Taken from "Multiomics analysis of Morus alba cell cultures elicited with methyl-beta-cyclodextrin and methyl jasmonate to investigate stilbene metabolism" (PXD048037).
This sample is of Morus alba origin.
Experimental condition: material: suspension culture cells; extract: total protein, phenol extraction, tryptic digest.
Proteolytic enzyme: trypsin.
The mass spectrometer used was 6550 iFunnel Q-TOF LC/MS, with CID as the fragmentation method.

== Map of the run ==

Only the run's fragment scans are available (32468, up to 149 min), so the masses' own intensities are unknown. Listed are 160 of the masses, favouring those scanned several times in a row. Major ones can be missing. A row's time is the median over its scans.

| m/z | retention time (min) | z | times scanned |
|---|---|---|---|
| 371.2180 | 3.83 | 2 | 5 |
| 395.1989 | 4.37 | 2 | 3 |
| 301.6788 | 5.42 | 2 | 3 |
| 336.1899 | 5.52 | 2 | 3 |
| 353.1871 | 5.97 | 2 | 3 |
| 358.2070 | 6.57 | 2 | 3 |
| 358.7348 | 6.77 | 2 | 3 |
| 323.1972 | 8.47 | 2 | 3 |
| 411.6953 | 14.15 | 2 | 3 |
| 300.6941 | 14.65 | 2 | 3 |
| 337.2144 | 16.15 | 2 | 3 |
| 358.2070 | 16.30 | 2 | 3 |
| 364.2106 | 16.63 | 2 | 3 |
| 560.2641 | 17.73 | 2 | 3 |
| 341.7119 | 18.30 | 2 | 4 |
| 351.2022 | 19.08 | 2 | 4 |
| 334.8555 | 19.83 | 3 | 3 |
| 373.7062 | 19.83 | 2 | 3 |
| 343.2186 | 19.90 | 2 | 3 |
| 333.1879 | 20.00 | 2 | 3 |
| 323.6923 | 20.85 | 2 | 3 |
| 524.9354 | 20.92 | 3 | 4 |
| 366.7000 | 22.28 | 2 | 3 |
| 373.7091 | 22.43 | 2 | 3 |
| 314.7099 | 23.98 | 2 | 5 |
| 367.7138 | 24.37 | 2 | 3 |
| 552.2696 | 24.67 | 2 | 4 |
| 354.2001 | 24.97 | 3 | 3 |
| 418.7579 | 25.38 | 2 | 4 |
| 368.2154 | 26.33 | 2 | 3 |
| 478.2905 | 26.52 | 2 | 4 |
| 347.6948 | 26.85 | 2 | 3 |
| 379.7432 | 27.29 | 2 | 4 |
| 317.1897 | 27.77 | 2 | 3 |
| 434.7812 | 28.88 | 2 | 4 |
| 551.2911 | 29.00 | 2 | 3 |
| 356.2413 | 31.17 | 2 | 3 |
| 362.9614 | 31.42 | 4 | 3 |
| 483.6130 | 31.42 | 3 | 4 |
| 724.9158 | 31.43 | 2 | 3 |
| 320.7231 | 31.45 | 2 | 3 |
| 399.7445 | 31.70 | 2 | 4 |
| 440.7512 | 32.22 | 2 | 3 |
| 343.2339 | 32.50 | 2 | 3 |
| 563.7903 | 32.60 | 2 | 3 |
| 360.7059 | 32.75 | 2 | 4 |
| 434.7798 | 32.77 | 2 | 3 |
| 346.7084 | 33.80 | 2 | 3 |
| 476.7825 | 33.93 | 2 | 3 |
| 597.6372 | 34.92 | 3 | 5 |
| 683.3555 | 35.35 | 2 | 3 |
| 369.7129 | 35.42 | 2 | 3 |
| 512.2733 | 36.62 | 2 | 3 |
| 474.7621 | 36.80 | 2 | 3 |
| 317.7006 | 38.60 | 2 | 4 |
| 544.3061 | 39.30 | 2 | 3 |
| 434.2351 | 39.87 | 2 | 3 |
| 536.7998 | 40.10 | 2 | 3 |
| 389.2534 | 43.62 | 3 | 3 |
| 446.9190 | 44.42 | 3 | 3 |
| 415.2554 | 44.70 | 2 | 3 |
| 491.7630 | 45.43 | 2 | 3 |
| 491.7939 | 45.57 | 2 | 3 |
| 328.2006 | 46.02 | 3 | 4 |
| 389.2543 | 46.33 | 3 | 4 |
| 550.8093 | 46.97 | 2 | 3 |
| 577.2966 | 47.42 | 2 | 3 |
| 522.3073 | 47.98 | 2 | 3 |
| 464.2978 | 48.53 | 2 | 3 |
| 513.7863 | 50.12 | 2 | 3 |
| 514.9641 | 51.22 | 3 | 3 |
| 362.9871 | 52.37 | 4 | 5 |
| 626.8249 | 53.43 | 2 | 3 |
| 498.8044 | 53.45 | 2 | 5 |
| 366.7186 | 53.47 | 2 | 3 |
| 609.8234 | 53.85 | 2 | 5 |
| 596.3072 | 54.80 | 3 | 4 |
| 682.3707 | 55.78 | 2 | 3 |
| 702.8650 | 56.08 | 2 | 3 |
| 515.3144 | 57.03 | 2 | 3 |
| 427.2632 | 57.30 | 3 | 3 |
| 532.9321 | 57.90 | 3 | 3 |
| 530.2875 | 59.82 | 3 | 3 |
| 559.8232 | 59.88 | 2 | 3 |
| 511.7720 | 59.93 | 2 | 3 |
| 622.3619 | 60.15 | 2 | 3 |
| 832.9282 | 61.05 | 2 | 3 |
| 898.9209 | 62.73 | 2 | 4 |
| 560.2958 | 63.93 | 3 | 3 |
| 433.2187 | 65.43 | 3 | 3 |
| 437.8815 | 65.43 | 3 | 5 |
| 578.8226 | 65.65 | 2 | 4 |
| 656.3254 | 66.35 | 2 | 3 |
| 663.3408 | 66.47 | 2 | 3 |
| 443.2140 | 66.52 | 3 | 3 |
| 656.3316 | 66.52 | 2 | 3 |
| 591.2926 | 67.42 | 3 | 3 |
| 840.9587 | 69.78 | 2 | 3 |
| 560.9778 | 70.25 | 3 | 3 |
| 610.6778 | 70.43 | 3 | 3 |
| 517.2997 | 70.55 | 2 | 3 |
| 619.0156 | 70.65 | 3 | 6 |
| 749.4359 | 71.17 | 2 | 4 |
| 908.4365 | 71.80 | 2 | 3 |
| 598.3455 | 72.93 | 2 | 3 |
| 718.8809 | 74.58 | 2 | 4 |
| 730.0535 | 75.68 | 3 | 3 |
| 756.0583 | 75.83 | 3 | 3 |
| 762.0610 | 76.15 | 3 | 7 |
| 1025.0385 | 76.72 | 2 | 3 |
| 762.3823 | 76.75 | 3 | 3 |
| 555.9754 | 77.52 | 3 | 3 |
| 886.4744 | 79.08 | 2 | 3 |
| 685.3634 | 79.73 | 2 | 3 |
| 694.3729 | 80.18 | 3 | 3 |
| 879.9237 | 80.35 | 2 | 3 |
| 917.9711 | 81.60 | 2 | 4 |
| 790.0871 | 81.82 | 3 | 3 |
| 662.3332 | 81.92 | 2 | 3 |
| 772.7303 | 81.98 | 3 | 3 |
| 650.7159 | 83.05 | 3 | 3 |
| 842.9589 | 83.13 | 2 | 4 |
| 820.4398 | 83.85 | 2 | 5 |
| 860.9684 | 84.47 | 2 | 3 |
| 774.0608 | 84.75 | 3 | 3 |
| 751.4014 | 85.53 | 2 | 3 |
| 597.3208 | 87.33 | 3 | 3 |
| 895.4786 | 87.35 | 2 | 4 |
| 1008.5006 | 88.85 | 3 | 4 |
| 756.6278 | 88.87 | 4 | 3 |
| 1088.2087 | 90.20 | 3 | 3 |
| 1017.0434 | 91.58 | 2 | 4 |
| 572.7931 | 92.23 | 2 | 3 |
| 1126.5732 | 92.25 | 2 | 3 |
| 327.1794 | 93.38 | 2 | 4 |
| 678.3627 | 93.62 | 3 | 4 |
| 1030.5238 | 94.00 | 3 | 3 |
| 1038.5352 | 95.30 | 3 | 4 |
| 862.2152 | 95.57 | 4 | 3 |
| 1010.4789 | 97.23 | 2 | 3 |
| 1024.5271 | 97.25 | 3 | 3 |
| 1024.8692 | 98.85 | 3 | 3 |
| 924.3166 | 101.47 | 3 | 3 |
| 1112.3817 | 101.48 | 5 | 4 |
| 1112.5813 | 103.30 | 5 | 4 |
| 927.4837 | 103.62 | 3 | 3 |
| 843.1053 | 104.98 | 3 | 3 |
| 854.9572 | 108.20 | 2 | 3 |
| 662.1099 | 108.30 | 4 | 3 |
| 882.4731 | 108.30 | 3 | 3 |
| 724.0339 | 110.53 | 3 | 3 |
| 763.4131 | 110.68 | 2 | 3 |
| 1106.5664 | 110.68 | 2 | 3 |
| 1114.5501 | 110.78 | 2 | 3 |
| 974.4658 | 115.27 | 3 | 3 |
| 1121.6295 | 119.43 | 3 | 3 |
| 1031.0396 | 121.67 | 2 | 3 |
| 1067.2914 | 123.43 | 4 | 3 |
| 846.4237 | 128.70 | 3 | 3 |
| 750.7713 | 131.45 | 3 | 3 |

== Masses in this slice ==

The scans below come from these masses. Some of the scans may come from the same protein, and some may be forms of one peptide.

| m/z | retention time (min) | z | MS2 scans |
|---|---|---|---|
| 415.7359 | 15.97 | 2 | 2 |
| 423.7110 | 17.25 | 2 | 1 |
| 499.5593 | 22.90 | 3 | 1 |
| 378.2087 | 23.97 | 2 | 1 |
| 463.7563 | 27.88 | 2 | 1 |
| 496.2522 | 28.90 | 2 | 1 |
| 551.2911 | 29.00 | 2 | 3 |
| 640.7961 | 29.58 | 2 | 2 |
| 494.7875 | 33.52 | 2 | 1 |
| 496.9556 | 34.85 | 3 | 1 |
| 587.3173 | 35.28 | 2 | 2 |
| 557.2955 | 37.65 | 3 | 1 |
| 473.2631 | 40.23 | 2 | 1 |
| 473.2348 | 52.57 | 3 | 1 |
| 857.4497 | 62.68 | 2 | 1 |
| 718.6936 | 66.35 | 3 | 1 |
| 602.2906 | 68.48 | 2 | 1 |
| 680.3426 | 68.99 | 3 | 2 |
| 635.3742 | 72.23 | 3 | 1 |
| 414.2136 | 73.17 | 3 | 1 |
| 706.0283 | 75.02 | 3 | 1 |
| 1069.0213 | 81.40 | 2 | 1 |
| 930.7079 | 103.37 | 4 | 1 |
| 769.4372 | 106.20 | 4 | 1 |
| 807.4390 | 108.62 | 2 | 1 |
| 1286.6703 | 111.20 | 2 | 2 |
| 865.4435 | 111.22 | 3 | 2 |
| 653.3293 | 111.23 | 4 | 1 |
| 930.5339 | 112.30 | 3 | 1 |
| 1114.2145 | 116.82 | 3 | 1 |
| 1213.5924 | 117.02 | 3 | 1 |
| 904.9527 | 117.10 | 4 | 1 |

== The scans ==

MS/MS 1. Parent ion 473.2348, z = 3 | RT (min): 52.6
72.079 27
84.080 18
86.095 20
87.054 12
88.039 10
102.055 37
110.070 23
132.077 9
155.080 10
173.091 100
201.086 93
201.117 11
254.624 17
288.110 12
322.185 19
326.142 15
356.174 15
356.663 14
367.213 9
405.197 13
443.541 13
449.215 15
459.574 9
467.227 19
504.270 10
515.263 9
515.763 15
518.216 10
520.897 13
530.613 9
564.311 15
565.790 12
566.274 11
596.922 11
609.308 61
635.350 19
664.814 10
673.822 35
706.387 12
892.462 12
Fragment assignments: 86.095 -> imm L/I | 102.055 -> imm E | 110.070 -> imm H | 173.091 -> a2 | 201.086 -> b2 | 322.185 -> y2 | 326.142 -> int. STH | 467.227 -> prec-H2O+++ | 515.263 -> y8++ | 565.790 -> y9++ | 609.308 -> y10++ | 635.350 -> y5 | 664.814 -> y11-H2O++ | 673.822 -> y11++ | 706.387 -> y6 | 892.462 -> y7
Plausible peptides: {"AESTHWAGLE[Methyl]FR": "65%", "anything else": "35%"}
Source protein: Protein SGT1 homolog (L484_014214, W9S0A6, Morus notabilis), if the peptide is right

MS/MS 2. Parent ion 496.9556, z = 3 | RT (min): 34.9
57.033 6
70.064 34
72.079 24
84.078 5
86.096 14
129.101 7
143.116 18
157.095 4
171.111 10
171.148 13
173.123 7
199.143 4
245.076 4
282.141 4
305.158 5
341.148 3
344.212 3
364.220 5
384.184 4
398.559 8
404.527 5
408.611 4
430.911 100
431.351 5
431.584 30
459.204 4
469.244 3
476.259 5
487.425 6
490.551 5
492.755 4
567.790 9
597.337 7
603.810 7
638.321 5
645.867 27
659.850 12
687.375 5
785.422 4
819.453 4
Fragment assignments: 70.064 -> imm P | 72.079 -> imm V | 86.096 -> imm L/I | 171.148 -> a2 | 199.143 -> b2 | 344.212 -> b7-H2O++ | 398.559 -> y11+++ | 430.911 -> y12+++ | 597.337 -> y11++ | 645.867 -> y12++ | 687.375 -> y6
Plausible peptides: {"VVPPSPKPPTNSLR": "60%", "anything else": "40%"}
Source protein: Apoptotic chromatin condensation inducer in the nucleus (L484_020120, W9RB93, Morus notabilis), if the peptide is right

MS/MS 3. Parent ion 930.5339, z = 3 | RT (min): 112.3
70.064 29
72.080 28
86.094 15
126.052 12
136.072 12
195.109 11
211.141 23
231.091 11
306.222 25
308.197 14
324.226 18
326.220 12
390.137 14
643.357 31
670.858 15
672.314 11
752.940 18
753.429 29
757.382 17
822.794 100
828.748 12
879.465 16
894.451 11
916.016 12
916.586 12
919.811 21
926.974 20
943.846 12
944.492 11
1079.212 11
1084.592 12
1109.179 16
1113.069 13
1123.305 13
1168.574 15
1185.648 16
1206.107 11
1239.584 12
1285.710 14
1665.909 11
Fragment assignments: 70.064 -> imm P | 72.080 -> imm V | 86.094 -> imm L/I | 211.141 -> b2 | 308.197 -> int. PLP | 324.226 -> b3 | 643.357 -> y11++ | 752.940 -> b14++ | 822.794 -> y22+++ | 1285.710 -> y11
Plausible peptides: {"LPLPPPPPLPEKLDPPIVTLDDLFR": "60%", "anything else": "40%"}
Source protein: Apoptotic chromatin condensation inducer in the nucleus (L484_020120, W9RB93, Morus notabilis), if the peptide is right

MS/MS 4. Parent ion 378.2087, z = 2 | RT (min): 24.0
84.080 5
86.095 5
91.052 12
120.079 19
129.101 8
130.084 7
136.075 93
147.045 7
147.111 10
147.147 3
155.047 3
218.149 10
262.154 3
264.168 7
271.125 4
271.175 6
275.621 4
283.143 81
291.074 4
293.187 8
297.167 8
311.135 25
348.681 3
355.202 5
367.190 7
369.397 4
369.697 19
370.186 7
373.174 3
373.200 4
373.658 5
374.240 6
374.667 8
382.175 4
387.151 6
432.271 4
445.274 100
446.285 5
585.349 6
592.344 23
Fragment assignments: 84.080 -> imm K-NH3 | 120.079 -> imm F | 129.101 -> y1-H2O | 130.084 -> y1-NH3 | 136.075 -> imm Y | 147.111 -> y1 | 218.149 -> y2 | 283.143 -> a2 | 311.135 -> b2 | 369.697 -> prec-NH3++ | 374.240 -> y4 | 382.175 -> b3 | 445.274 -> y5 | 592.344 -> y6
Plausible peptides: {"YFAGVAK": "98%"}
Source protein: NAD(P)H dehydrogenase (quinone) (L484_004996, W9S6S3, Morus notabilis)

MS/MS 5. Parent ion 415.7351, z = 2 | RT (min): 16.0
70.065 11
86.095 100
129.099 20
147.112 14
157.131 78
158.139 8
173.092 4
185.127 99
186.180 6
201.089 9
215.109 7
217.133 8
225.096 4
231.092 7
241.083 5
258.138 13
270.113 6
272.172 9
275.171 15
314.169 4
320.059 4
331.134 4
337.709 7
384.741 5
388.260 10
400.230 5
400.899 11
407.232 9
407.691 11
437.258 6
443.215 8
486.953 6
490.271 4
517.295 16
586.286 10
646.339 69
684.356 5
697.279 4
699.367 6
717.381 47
Fragment assignments: 86.095 -> imm L/I | 147.112 -> y1 | 157.131 -> a2 | 185.127 -> b2 | 275.171 -> y2 | 314.169 -> b3 | 388.260 -> y3 | 443.215 -> b4 | 517.295 -> y4 | 646.339 -> y5 | 684.356 -> b6 | 699.367 -> y6-H2O | 717.381 -> y6
Plausible peptides: {"LAEEIQK": "99%"}
Source protein: NAD(P)H dehydrogenase (quinone) (L484_004996, W9S6S3, Morus notabilis)

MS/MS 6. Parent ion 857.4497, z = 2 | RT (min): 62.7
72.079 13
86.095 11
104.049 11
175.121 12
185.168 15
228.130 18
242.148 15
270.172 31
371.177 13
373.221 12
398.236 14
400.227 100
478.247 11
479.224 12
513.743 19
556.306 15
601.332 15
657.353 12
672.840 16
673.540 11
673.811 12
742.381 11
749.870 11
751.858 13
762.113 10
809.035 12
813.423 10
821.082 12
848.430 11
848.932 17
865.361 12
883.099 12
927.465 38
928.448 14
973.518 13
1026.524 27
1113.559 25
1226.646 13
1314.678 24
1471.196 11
Fragment assignments: 72.079 -> imm V | 86.095 -> imm L/I | 175.121 -> y1 | 185.168 -> a2 | 400.227 -> y4 | 601.332 -> b6 | 657.353 -> y14++ | 742.381 -> y8 | 813.423 -> y9 | 848.430 -> prec-H2O++ | 848.932 -> prec-NH3++ | 927.465 -> y10 | 1026.524 -> y11 | 1113.559 -> y12 | 1226.646 -> y13 | 1314.678 -> b14
Plausible peptides: {"VLGMSLSVNAEGGVPGAR": "99%"}
Source protein: NADH:ubiquinone oxidoreductase intermediate-associated protein 30 domain-containing protein (L484_007120, W9RRQ8, Morus notabilis)

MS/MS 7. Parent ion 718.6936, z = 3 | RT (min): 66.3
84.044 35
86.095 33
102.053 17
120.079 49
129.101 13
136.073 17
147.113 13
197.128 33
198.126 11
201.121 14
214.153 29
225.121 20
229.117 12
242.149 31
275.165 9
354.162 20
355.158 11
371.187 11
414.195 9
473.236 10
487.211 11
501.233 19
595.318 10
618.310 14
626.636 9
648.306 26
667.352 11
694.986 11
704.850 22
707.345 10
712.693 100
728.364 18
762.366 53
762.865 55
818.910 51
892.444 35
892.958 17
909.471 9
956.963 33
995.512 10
Fragment assignments: 84.044 -> imm E-H2O | 86.095 -> imm L/I | 120.079 -> imm F | 129.101 -> y1-H2O | 136.073 -> imm Y | 147.113 -> y1 | 201.121 -> int. ID-CO | 214.153 -> a2 | 225.121 -> b2-NH3 | 229.117 -> int. ID | 242.149 -> b2 | 354.162 -> b3-NH3 | 371.187 -> b3 | 501.233 -> b4-NH3 | 648.306 -> y10++ | 704.850 -> y11++ | 712.693 -> prec-H2O+++ | 728.364 -> b6-H2O | 762.366 -> y12++ | 762.865 -> y12++ 13C | 818.910 -> y13++ | 892.444 -> y14++ | 909.471 -> y7 | 956.963 -> y15++
Plausible peptides: {"QLEFIDIQEEYVKDEQK": "98%"}
Source protein: 26S protease regulatory subunit 6B-like protein (L484_018812, W9R6T4, Morus notabilis)

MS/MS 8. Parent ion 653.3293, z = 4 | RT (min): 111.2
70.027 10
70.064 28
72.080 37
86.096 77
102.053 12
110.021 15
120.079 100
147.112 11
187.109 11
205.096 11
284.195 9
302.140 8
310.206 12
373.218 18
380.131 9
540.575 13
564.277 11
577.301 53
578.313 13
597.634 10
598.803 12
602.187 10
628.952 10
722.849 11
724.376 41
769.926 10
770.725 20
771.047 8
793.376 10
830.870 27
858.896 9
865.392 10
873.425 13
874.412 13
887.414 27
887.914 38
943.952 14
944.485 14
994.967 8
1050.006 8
Fragment assignments: 70.064 -> imm P | 72.080 -> imm V | 86.096 -> imm L/I | 120.079 -> imm F | 205.096 -> int. FG | 284.195 -> int. GLL | 373.218 -> y3 | 577.301 -> y5 | 724.376 -> y6 | 1050.006 -> y19++
Plausible peptides: {"SDVPIITPNELAEADGLLFGFPTR with a calcium ion in place of two protons (+37.947 Da); the site is not settled": "40%", "anything else": "60%"}
Source protein: NAD(P)H dehydrogenase (quinone) (L484_004996, W9S6S3, Morus notabilis), if the peptide is right

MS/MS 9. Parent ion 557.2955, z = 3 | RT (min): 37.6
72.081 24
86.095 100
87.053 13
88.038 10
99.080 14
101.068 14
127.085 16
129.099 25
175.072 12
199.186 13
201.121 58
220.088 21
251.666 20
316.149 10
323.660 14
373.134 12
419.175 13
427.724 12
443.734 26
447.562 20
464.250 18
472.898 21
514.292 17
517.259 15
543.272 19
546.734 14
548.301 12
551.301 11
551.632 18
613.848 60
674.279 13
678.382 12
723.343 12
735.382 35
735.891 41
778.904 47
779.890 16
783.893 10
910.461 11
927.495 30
Fragment assignments: 72.081 -> imm V | 86.095 -> imm L/I | 87.053 -> imm N | 88.038 -> imm D | 201.121 -> b2 | 316.149 -> b3 | 464.250 -> y8++ | 551.301 -> prec-H2O+++ | 551.632 -> prec-NH3+++ | 613.848 -> y11++ | 735.382 -> y13++ | 778.904 -> y14++ | 910.461 -> y8-NH3 | 927.495 -> y8
Plausible peptides: {"LSDQSLVGNNEPLKR": "90%"}
Source protein: Apoptotic chromatin condensation inducer in the nucleus (L484_020120, W9RB93, Morus notabilis)

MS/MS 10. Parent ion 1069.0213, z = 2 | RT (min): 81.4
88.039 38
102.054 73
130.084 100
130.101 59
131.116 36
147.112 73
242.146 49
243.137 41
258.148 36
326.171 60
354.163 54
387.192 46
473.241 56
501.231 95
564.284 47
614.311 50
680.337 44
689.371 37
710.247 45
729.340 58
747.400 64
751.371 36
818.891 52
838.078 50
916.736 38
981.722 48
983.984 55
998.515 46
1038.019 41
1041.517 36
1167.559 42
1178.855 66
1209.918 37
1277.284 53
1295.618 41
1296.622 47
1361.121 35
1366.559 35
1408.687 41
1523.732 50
Against scan 7, this peptide measures about 17.03 Da lighter. Shared peaks include scan 7's y1 and y13++. Moved by the same mass: that scan's b3 to 354.163.
Fragment assignments: 88.039 -> imm D | 102.054 -> imm E | 130.084 -> y1-NH3 | 147.112 -> y1 | 258.148 -> y2-NH3 | 326.171 -> a3 | 354.163 -> b3 | 387.192 -> y3-NH3 | 501.231 -> b4 | 614.311 -> b5 | 729.340 -> b6 | 818.891 -> y13++ | 1167.559 -> y9 | 1295.618 -> y10 | 1296.622 -> y10 13C | 1408.687 -> y11 | 1523.732 -> y12
Plausible peptides: {"[Gln->pyro-Glu]-QLEFIDIQEEYVKDEQK": "90%"}
Source protein: 26S protease regulatory subunit 6B-like protein (L484_018812, W9R6T4, Morus notabilis)

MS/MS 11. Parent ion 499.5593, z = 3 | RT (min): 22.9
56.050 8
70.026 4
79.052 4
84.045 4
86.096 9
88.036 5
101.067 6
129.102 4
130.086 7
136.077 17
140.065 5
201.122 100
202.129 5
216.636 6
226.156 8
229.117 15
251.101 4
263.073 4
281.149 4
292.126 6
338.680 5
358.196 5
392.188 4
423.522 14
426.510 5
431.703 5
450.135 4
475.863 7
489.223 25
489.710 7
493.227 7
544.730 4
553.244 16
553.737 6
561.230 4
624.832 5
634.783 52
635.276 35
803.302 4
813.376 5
Fragment assignments: 84.045 -> imm E-H2O | 86.096 -> imm L/I | 136.077 -> imm Y | 201.122 -> a2 | 216.636 -> y3++ | 229.117 -> b2 | 392.188 -> b3 | 423.522 -> y10+++ | 431.703 -> y7++ | 489.223 -> y8++ | 544.730 -> y9-NH3++ | 553.244 -> y9++ | 634.783 -> y10++ | 635.276 -> b5
Plausible peptides: {"DIYQDADEDTRR": "90%"}
Source protein: Protein SGT1 homolog (L484_014214, W9S0A6, Morus notabilis)

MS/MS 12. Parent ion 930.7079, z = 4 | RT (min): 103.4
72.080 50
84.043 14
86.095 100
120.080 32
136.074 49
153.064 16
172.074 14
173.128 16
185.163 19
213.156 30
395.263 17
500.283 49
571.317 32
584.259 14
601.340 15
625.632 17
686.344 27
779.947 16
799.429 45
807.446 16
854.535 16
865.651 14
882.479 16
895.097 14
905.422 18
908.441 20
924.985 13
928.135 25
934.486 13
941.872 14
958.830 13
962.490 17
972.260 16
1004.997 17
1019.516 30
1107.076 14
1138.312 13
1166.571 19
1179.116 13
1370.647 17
Fragment assignments: 72.080 -> imm V | 84.043 -> imm E-H2O | 86.095 -> imm L/I | 120.080 -> imm F | 136.074 -> imm Y | 185.163 -> a2 | 213.156 -> b2 | 395.263 -> b4-H2O | 500.283 -> y4 | 571.317 -> y5 | 686.344 -> y6 | 799.429 -> y7 | 962.490 -> y8 | 1019.516 -> y9 | 1166.571 -> y10 | 1370.647 -> b27-H2O++
Plausible peptides: {"LVTVEEGFPQHGVGAEICASVVEDSFGYLDAPVER": "60%", "anything else": "40%"}
Source protein: Pyruvate dehydrogenase E1 component subunit beta (L484_017497, W9QLJ3, Morus notabilis), if the peptide is right

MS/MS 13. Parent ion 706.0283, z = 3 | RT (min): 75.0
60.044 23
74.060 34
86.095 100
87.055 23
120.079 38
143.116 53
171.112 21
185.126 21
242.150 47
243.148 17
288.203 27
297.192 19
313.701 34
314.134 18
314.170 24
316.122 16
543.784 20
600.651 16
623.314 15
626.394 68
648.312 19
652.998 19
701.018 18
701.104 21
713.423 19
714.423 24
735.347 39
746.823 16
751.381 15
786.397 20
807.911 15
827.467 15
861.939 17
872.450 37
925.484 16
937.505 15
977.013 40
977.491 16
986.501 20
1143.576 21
Fragment assignments: 60.044 -> imm S | 74.060 -> imm T | 86.095 -> imm L/I | 87.055 -> imm N | 143.116 -> a2 | 171.112 -> b2 | 185.126 -> int. IA | 242.150 -> b3 | 288.203 -> y2 | 313.701 -> y5++ | 314.170 -> int. LEA | 316.122 -> int. SNN | 626.394 -> y5 | 713.423 -> y6 | 751.381 -> y14++ | 827.467 -> y7 | 872.450 -> b9 | 1143.576 -> y10
Plausible peptides: {"GIAMLEASVTDSNNSPLQLR": "90%"}
Source protein: Mitochondrial fission 1 protein (L484_002548, W9S2K9, Morus notabilis)

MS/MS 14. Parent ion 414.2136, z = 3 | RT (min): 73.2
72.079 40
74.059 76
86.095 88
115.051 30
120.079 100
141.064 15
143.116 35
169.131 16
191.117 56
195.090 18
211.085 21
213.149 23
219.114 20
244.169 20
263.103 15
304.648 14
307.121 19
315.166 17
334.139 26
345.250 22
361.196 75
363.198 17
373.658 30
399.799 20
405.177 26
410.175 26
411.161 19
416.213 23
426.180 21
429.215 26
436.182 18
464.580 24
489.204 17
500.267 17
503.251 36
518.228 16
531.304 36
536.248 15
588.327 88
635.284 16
Fragment assignments: 74.059 -> imm T | 86.095 -> imm L/I | 115.051 -> int. GG | 120.079 -> imm F | 191.117 -> a2 | 219.114 -> b2 | 263.103 -> int. FD | 334.139 -> int. FDA | 361.196 -> y2 | 429.215 -> y8-H2O++ | 503.251 -> y9-NH3++ | 531.304 -> y4 | 588.327 -> y5 | 635.284 -> b6-H2O
Plausible peptides: {"AFFDATGGLWR": "90%"}
Source protein: NAD(P)H dehydrogenase (quinone) (L484_004996, W9S6S3, Morus notabilis)

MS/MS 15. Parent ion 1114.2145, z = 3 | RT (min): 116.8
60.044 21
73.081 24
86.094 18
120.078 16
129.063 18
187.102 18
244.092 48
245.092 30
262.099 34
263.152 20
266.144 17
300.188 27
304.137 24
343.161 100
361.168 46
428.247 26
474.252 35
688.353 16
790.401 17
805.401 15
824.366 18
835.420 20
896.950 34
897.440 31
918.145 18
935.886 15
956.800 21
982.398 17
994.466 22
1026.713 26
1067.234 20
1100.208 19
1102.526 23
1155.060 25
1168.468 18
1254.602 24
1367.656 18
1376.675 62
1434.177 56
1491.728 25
Fragment assignments: 60.044 -> a1 | 86.094 -> imm L/I | 120.078 -> imm F | 244.092 -> b3-H2O | 262.099 -> b3 | 300.188 -> int. SVL | 343.161 -> b4-H2O | 361.168 -> b4 | 474.252 -> b5 | 688.353 -> y6 | 835.420 -> y7 | 896.950 -> y15++ | 1254.602 -> y21++ | 1367.656 -> y23-H2O++ | 1376.675 -> y23++ | 1434.177 -> y24++
Plausible peptides: {"SSSVLDPFSLDVWDPFKDFSVHFPSELSR": "40%", "anything else": "60%"}

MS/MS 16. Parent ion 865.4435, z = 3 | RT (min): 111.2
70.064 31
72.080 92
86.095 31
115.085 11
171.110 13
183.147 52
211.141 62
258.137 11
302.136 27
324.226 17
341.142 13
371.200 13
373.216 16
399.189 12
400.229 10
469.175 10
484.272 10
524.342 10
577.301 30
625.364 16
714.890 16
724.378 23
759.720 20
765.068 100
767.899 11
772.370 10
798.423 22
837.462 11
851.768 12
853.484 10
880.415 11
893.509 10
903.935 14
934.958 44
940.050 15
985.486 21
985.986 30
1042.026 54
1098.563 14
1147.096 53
Fragment assignments: 70.064 -> imm P | 72.080 -> imm V | 86.095 -> imm L/I | 302.136 -> b3 | 324.226 -> int. PII | 373.216 -> y3 | 399.189 -> b4 | 577.301 -> y5 | 625.364 -> b6 | 724.378 -> y6 | 765.068 -> y21+++ | 837.462 -> y7 | 934.958 -> y17++ | 985.486 -> y18++ | 985.986 -> y18++ 13C | 1042.026 -> y19++ | 1098.563 -> y20++ | 1147.096 -> y21++
Plausible peptides: {"SDVPIITPNELAEADGLLFGFPTR with a sodium ion in place of a proton (+21.982 Da); the site is not settled": "40%", "anything else": "60%"}
Source protein: NAD(P)H dehydrogenase (quinone) (L484_004996, W9S6S3, Morus notabilis), if the peptide is right

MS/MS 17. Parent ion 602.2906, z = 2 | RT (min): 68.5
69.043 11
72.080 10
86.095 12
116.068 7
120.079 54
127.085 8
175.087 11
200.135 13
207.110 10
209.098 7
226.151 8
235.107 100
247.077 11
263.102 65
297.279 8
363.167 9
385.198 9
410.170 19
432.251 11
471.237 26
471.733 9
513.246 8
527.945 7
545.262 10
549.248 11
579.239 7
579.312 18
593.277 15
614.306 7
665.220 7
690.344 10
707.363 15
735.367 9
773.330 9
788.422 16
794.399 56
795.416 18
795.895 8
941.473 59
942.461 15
Fragment assignments: 72.080 -> imm V | 120.079 -> imm F | 235.107 -> a2 | 263.102 -> b2 | 363.167 -> int. FSQ | 410.170 -> b3 | 432.251 -> y4 | 471.237 -> y8++ | 579.312 -> y5 | 593.277 -> prec-H2O++ | 690.344 -> y6-NH3 | 707.363 -> y6 | 794.399 -> y7 | 941.473 -> y8
Plausible peptides: {"DFFSQFGEVK": "99%"}
Source protein: Nuclear polyadenylated RNA-binding protein 4 (L484_020568, W9SBD2, Morus notabilis)

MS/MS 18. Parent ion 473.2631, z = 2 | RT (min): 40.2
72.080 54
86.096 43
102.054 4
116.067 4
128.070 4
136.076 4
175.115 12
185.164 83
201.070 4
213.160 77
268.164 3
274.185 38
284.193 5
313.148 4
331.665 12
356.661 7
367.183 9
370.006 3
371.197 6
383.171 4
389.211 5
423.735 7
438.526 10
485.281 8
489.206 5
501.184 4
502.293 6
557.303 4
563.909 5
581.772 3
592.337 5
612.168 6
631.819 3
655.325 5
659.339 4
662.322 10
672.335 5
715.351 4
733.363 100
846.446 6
Fragment assignments: 72.080 -> imm V | 86.096 -> imm L/I | 175.115 -> y1 | 185.164 -> a2 | 213.160 -> b2 | 274.185 -> y2 | 284.193 -> b3 | 331.665 -> y5++ | 367.183 -> y6++ | 371.197 -> y3-H2O | 389.211 -> y3 | 502.293 -> y4 | 557.303 -> b5 | 662.322 -> y5 | 672.335 -> b6 | 715.351 -> y6-H2O | 733.363 -> y6 | 846.446 -> y7
Plausible peptides: {"VIAC[Carbamidomethyl]LDVR": "99%"}
Source protein: Imidazole glycerol phosphate synthase hisHF (L484_008077, W9R2X5, Morus notabilis)

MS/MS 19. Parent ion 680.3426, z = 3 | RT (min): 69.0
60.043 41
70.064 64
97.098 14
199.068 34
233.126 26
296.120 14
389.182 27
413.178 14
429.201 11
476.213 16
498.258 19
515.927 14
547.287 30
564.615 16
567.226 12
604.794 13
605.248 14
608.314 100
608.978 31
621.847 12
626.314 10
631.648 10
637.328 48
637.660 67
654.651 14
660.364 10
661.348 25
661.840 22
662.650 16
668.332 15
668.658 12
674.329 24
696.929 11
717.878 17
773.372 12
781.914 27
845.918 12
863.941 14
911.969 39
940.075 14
Fragment assignments: 60.043 -> imm S | 70.064 -> imm P | 199.068 -> b2-H2O | 296.120 -> b3-H2O | 389.182 -> int. PYQ | 476.213 -> int. SPYQ | 498.258 -> y3 | 547.287 -> y8++ | 604.794 -> y9++ | 605.248 -> b5 | 608.314 -> y14+++ | 637.328 -> y15+++ | 637.660 -> y15+++ 13C | 661.348 -> y10++ | 674.329 -> prec-H2O+++ | 717.878 -> y11++ | 781.914 -> y12++ | 911.969 -> y14++
Plausible peptides: {"[Acetyl]-SSPYQILDNRPLDHWR": "90%"}
Source protein: Apoptotic chromatin condensation inducer in the nucleus (L484_020120, W9RB93, Morus notabilis)

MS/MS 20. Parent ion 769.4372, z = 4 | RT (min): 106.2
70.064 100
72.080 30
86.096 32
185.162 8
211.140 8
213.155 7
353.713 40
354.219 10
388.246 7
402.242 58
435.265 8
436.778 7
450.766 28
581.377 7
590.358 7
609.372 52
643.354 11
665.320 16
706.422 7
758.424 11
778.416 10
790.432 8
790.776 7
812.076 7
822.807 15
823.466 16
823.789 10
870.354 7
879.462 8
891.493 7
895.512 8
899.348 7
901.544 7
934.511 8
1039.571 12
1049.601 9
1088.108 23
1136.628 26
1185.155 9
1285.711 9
Fragment assignments: 70.064 -> imm P | 72.080 -> imm V | 86.096 -> imm L/I | 353.713 -> b6++ | 402.242 -> b7++ | 435.265 -> y3 | 450.766 -> b8++ | 581.377 -> a5 | 609.372 -> b5 | 643.354 -> y11++ | 665.320 -> y5 | 706.422 -> b6 | 778.416 -> y6 | 790.432 -> y21+++ | 822.807 -> y22+++ | 879.462 -> y7 | 895.512 -> b16++ | 934.511 -> y16++ | 1039.571 -> y18++ | 1088.108 -> y19++ | 1136.628 -> y20++ | 1185.155 -> y21++ | 1285.711 -> y11
Plausible peptides: {"ERLPLPPPPPLPEKLDPPIVTLDDLFR": "90%"}
Source protein: Apoptotic chromatin condensation inducer in the nucleus (L484_020120, W9RB93, Morus notabilis)

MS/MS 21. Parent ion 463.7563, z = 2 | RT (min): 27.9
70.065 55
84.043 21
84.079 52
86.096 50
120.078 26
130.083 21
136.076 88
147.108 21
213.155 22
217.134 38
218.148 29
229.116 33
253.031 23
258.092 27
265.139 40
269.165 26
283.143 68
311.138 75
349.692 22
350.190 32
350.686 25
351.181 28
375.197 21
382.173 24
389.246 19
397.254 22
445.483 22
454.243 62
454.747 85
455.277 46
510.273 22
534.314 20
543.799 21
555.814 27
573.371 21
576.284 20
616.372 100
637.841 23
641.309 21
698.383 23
Fragment assignments: nothing assigned
Plausible peptides: unassigned

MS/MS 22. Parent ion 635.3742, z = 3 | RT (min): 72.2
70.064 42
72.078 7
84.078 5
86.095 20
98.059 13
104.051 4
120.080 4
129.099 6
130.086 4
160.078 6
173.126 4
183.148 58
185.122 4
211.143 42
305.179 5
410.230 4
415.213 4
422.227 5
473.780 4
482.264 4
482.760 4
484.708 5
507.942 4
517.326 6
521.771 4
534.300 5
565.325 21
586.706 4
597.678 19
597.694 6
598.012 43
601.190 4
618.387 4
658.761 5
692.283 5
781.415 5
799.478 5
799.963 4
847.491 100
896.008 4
Fragment assignments: 70.064 -> imm P | 72.078 -> imm V | 86.095 -> imm L/I | 130.086 -> y1-NH3 | 183.148 -> a2 | 211.143 -> b2 | 305.179 -> y3 | 517.326 -> y5 | 565.325 -> y16+++ | 597.678 -> y17+++ | 618.387 -> y6 | 847.491 -> y16++ | 896.008 -> y17++
Plausible peptides: {"LPPPSKPLDLDLTIVSAK": "90%"}
Source protein: C2 domain-containing protein (L484_026371, W9QXX3, Morus notabilis)

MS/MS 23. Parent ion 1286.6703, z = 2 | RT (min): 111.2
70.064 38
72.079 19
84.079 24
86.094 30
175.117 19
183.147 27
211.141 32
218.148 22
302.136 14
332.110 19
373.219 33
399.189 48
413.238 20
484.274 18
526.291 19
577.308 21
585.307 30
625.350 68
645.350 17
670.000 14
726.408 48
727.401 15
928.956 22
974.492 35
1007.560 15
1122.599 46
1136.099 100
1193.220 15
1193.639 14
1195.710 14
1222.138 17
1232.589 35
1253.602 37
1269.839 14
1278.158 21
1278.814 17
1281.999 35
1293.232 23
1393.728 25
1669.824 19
Fragment assignments: 70.064 -> imm P | 72.079 -> imm V | 86.094 -> imm L/I | 175.117 -> y1 | 302.136 -> b3 | 373.219 -> y3 | 399.189 -> b4 | 577.308 -> y5 | 625.350 -> b6 | 726.408 -> b7 | 974.492 -> y18++ | 1007.560 -> y9 | 1122.599 -> y10 | 1136.099 -> y21++ | 1193.639 -> y11 | 1278.158 -> prec-NH3++ | 1393.728 -> y13
Plausible peptides: {"SDVPIITPNELAEADGLLFGFPTR": "90%"}
Source protein: NAD(P)H dehydrogenase (quinone) (L484_004996, W9S6S3, Morus notabilis)

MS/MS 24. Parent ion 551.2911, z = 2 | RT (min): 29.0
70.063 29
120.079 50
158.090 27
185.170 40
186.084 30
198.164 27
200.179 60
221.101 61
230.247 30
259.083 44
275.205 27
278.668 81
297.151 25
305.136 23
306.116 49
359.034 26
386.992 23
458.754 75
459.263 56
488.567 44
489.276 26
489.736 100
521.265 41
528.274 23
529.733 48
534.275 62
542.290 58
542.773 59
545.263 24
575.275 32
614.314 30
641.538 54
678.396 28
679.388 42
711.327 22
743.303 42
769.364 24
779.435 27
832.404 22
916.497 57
Fragment assignments: 120.079 -> imm F | 158.090 -> a2 | 186.084 -> b2 | 305.136 -> b3-H2O | 306.116 -> b3-NH3 | 458.754 -> y8++ | 489.276 -> y4-NH3 | 542.290 -> prec-H2O++ | 542.773 -> prec-NH3++ | 678.396 -> y6 | 779.435 -> y7 | 916.497 -> y8
Plausible peptides: {"ANHTTAAFIR": "45%", "anything else": "55%"}
Source protein: 26S protease regulatory subunit 6B-like protein (L484_018812, W9R6T4, Morus notabilis), if the peptide is right

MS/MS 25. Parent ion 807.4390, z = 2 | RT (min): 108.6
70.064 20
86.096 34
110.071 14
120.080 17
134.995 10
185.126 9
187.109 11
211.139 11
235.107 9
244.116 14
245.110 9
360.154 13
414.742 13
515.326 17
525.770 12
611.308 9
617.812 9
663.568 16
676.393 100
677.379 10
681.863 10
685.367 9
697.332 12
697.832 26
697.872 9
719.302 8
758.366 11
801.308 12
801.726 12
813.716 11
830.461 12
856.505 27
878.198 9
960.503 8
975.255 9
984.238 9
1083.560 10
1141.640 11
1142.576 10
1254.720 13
Fragment assignments: 70.064 -> imm P | 86.096 -> imm L/I | 120.080 -> imm F | 235.107 -> a2 | 360.154 -> b3 | 515.326 -> y4 | 676.393 -> y12++ | 758.366 -> b7 | 856.505 -> y7 | 1141.640 -> y10 | 1254.720 -> y11
Plausible peptides: {"DFPLGDLPMLQVLR": "90%"}
Source protein: Imidazole glycerol phosphate synthase hisHF (L484_008077, W9R2X5, Morus notabilis)

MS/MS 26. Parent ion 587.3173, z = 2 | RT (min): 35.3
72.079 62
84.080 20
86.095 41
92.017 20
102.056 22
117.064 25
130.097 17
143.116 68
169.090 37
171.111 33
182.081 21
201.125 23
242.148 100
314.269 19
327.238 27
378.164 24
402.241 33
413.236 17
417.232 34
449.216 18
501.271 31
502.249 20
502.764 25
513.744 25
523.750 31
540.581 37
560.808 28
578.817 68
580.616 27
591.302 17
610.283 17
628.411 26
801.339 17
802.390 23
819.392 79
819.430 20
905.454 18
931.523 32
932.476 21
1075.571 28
Fragment assignments: 86.095 -> imm L/I | 143.116 -> a2 | 171.111 -> b2 | 242.148 -> b3 | 502.249 -> y9++ | 591.302 -> y5 | 819.392 -> y7 | 932.476 -> y8
Plausible peptides: {"GLAINNSESIR": "90%"}
Source protein: Ubiquitin carboxyl-terminal hydrolase (L484_017005, W9SAC3, Morus notabilis)

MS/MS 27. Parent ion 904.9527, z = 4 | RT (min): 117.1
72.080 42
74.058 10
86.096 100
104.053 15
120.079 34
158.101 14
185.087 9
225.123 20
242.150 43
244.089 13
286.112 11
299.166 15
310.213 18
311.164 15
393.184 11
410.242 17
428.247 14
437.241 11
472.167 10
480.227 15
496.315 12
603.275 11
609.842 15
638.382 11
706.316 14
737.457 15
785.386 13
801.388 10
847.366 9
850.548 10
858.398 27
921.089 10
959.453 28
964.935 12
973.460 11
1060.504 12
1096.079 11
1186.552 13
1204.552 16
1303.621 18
Fragment assignments: 72.080 -> imm V | 74.058 -> imm T | 86.096 -> imm L/I | 104.053 -> imm M | 120.079 -> imm F | 225.123 -> b2-NH3 | 242.150 -> b2 | 286.112 -> int. NNG | 310.213 -> int. VPL | 311.164 -> b3-H2O | 410.242 -> b4-H2O | 428.247 -> b4 | 437.241 -> y3 | 480.227 -> y8++ | 638.382 -> b6 | 737.457 -> b7 | 785.386 -> y15-H2O++ | 801.388 -> y6 | 850.548 -> b8 | 858.398 -> y7 | 959.453 -> y8 | 1060.504 -> y9 | 1186.552 -> y11-H2O | 1204.552 -> y11 | 1303.621 -> y12
Plausible peptides: {"IQSVPLVIGQFMEMVDQNNGIVGSTTGSNYYVR": "90%"}
Source protein: 26S protease regulatory subunit 6B-like protein (L484_018812, W9R6T4, Morus notabilis)

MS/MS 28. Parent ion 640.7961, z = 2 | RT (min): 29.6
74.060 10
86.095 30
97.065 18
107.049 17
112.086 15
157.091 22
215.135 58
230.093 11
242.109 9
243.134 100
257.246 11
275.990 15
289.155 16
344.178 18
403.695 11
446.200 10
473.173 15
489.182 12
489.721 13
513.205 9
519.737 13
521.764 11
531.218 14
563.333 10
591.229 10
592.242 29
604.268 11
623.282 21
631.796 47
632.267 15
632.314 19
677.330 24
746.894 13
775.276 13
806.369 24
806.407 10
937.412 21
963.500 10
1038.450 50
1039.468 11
Fragment assignments: nothing assigned
Plausible peptides: none found

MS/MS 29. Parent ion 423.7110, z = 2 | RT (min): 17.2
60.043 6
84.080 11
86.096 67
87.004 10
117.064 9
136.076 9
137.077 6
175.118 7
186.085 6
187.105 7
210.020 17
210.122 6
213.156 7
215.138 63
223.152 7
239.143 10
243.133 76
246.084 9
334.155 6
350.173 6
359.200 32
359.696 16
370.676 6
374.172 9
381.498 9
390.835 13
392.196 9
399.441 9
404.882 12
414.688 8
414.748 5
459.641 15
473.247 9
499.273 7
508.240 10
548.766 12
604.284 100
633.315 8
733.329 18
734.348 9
Fragment assignments: 60.043 -> imm S | 86.096 -> imm L/I | 175.118 -> y1 | 215.138 -> a2 | 243.133 -> b2 | 359.200 -> y3 | 374.172 -> b3 | 473.247 -> y4 | 604.284 -> y5 | 733.329 -> y6
Plausible peptides: {"LEMNPSR": "99%"}
Source protein: NADH:ubiquinone oxidoreductase intermediate-associated protein 30 domain-containing protein (L484_007120, W9RRQ8, Morus notabilis)

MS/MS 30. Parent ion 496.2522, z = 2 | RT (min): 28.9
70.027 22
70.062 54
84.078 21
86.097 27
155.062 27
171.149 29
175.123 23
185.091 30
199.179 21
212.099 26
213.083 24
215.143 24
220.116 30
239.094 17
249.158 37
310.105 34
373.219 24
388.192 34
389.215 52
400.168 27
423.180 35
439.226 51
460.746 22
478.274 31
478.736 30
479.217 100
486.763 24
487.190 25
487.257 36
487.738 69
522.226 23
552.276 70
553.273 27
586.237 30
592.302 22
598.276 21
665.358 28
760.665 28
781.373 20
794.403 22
Fragment assignments: 70.062 -> imm P | 86.097 -> imm L/I | 212.099 -> b2 | 310.105 -> b3-NH3 | 389.215 -> y3 | 423.180 -> b4-NH3 | 439.226 -> y7++ | 487.738 -> prec-NH3++ | 552.276 -> y4 | 665.358 -> y5
Plausible peptides: {"NPDLYVDR": "90%"}
Source protein: Protein SGT1 homolog (L484_014214, W9S0A6, Morus notabilis)

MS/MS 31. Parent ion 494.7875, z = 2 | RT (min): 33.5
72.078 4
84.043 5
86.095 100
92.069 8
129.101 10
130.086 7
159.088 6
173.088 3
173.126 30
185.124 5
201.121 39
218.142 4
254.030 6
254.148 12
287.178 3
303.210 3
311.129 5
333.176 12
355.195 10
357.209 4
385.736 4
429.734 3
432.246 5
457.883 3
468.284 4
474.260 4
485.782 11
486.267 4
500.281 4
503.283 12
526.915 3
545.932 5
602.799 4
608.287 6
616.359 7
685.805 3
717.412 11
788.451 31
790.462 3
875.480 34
Fragment assignments: nothing assigned
Plausible peptides: no peptide assigned

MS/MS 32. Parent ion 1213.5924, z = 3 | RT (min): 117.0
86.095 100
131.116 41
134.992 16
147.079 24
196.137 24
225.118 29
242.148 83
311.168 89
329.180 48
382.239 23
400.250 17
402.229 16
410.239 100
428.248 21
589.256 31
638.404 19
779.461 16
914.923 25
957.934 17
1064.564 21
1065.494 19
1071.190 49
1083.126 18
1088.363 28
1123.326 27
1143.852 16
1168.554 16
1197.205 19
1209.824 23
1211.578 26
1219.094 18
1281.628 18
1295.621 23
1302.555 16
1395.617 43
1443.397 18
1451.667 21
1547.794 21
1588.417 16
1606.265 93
Fragment assignments: nothing assigned
Plausible peptides: no reliable match

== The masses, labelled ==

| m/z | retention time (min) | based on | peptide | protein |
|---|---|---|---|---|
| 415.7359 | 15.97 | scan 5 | LAEEIQK | NAD(P)H dehydrogenase (quinone) (W9S6S3) |
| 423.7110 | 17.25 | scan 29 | LEMNPSR | NADH:ubiquinone oxidoreductase intermediate-associated protein 30 domain-containing protein (W9RRQ8) |
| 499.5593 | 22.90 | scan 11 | DIYQDADEDTRR | Protein SGT1 homolog (W9S0A6) |
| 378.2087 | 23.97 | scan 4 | YFAGVAK | NAD(P)H dehydrogenase (quinone) (W9S6S3) |
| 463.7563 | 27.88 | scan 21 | not assigned | - |
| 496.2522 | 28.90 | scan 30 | NPDLYVDR | Protein SGT1 homolog (W9S0A6) |
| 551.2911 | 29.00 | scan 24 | ANHTTAAFIR (only a guess) | 26S protease regulatory subunit 6B-like protein (W9R6T4), if the peptide is right |
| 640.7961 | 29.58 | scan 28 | not assigned | - |
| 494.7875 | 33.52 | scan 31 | not assigned | - |
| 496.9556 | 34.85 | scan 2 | VVPPSPKPPTNSLR (uncertain) | Apoptotic chromatin condensation inducer in the nucleus (W9RB93), if the peptide is right |
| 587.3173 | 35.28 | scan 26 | GLAINNSESIR | Ubiquitin carboxyl-terminal hydrolase (W9SAC3) |
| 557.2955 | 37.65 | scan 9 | LSDQSLVGNNEPLKR | Apoptotic chromatin condensation inducer in the nucleus (W9RB93) |
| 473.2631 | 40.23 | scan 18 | VIAC[Carbamidomethyl]LDVR | Imidazole glycerol phosphate synthase hisHF (W9R2X5) |
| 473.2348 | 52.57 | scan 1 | AESTHWAGLE[Methyl]FR (uncertain) | Protein SGT1 homolog (W9S0A6), if the peptide is right |
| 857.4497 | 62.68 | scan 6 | VLGMSLSVNAEGGVPGAR | NADH:ubiquinone oxidoreductase intermediate-associated protein 30 domain-containing protein (W9RRQ8) |
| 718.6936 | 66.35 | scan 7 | QLEFIDIQEEYVKDEQK | 26S protease regulatory subunit 6B-like protein (W9R6T4) |
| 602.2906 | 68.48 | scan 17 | DFFSQFGEVK | Nuclear polyadenylated RNA-binding protein 4 (W9SBD2) |
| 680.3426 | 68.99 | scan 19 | [Acetyl]-SSPYQILDNRPLDHWR | Apoptotic chromatin condensation inducer in the nucleus (W9RB93) |
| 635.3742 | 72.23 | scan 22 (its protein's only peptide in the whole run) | LPPPSKPLDLDLTIVSAK | C2 domain-containing protein (W9QXX3) (rests on one peptide) |
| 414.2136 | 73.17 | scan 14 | AFFDATGGLWR | NAD(P)H dehydrogenase (quinone) (W9S6S3) |
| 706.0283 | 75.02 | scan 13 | GIAMLEASVTDSNNSPLQLR | Mitochondrial fission 1 protein (W9S2K9) |
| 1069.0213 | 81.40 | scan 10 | [Gln->pyro-Glu]-QLEFIDIQEEYVKDEQK | 26S protease regulatory subunit 6B-like protein (W9R6T4) |
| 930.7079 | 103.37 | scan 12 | LVTVEEGFPQHGVGAEICASVVEDSFGYLDAPVER (uncertain) | Pyruvate dehydrogenase E1 component subunit beta (W9QLJ3), if the peptide is right |
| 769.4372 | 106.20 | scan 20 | ERLPLPPPPPLPEKLDPPIVTLDDLFR | Apoptotic chromatin condensation inducer in the nucleus (W9RB93) |
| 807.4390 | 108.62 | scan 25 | DFPLGDLPMLQVLR | Imidazole glycerol phosphate synthase hisHF (W9R2X5) |
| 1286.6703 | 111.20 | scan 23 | SDVPIITPNELAEADGLLFGFPTR | NAD(P)H dehydrogenase (quinone) (W9S6S3) |
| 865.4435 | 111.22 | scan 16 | SDVPIITPNELAEADGLLFGFPTR and a sodium ion in place of a proton (+21.982 Da), position not fixed by the fragments (only a guess) | NAD(P)H dehydrogenase (quinone) (W9S6S3), if the peptide is right |
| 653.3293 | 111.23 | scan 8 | SDVPIITPNELAEADGLLFGFPTR with a calcium ion in place of two protons (+37.947 Da) (unlocalised) (only a guess) | NAD(P)H dehydrogenase (quinone) (W9S6S3), if the peptide is right |
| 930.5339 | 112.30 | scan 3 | LPLPPPPPLPEKLDPPIVTLDDLFR (uncertain) | Apoptotic chromatin condensation inducer in the nucleus (W9RB93), if the peptide is right |
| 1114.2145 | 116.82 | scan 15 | SSSVLDPFSLDVWDPFKDFSVHFPSELSR (only a guess) | - |
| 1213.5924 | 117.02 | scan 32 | not assigned | - |
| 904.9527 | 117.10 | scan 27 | IQSVPLVIGQFMEMVDQNNGIVGSTTGSNYYVR | 26S protease regulatory subunit 6B-like protein (W9R6T4) |

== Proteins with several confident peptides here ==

- Scans 4, 5, 14 and 23: 4 peptides of NAD(P)H dehydrogenase (quinone) (L484_004996, W9S6S3, Morus notabilis). These scans cover residues 8-14, 47-70, 80-90 and 180-186 of its 192 residues. Scans 8 and 16 may belong here too.
- Scans 6 and 29: 2 peptides of NADH:ubiquinone oxidoreductase intermediate-associated protein 30 domain-containing protein (L484_007120, W9RRQ8, Morus notabilis). These scans cover residues 257-281 of its 300 residues.
- Scans 7, 10 and 27: 2 peptides of 26S protease regulatory subunit 6B-like protein (L484_018812, W9R6T4, Morus notabilis). These scans cover residues 52-68 and 84-116 of its 397 residues. Scan 24 may belong here too.
- Scans 9, 19 and 20: 3 peptides of Apoptotic chromatin condensation inducer in the nucleus (L484_020120, W9RB93, Morus notabilis). These scans cover residues 2-17, 444-458 and 659-685 of its 713 residues. Scans 2 and 3 may belong here too.
- Scans 11 and 30: 2 peptides of Protein SGT1 homolog (L484_014214, W9S0A6, Morus notabilis). These scans cover residues 35-42 and 311-322 of its 363 residues. Scan 1 may belong here too.
- Scans 18 and 25: 2 peptides of Imidazole glycerol phosphate synthase hisHF (L484_008077, W9R2X5, Morus notabilis). These scans cover residues 391-398 and 455-468 of its 758 residues.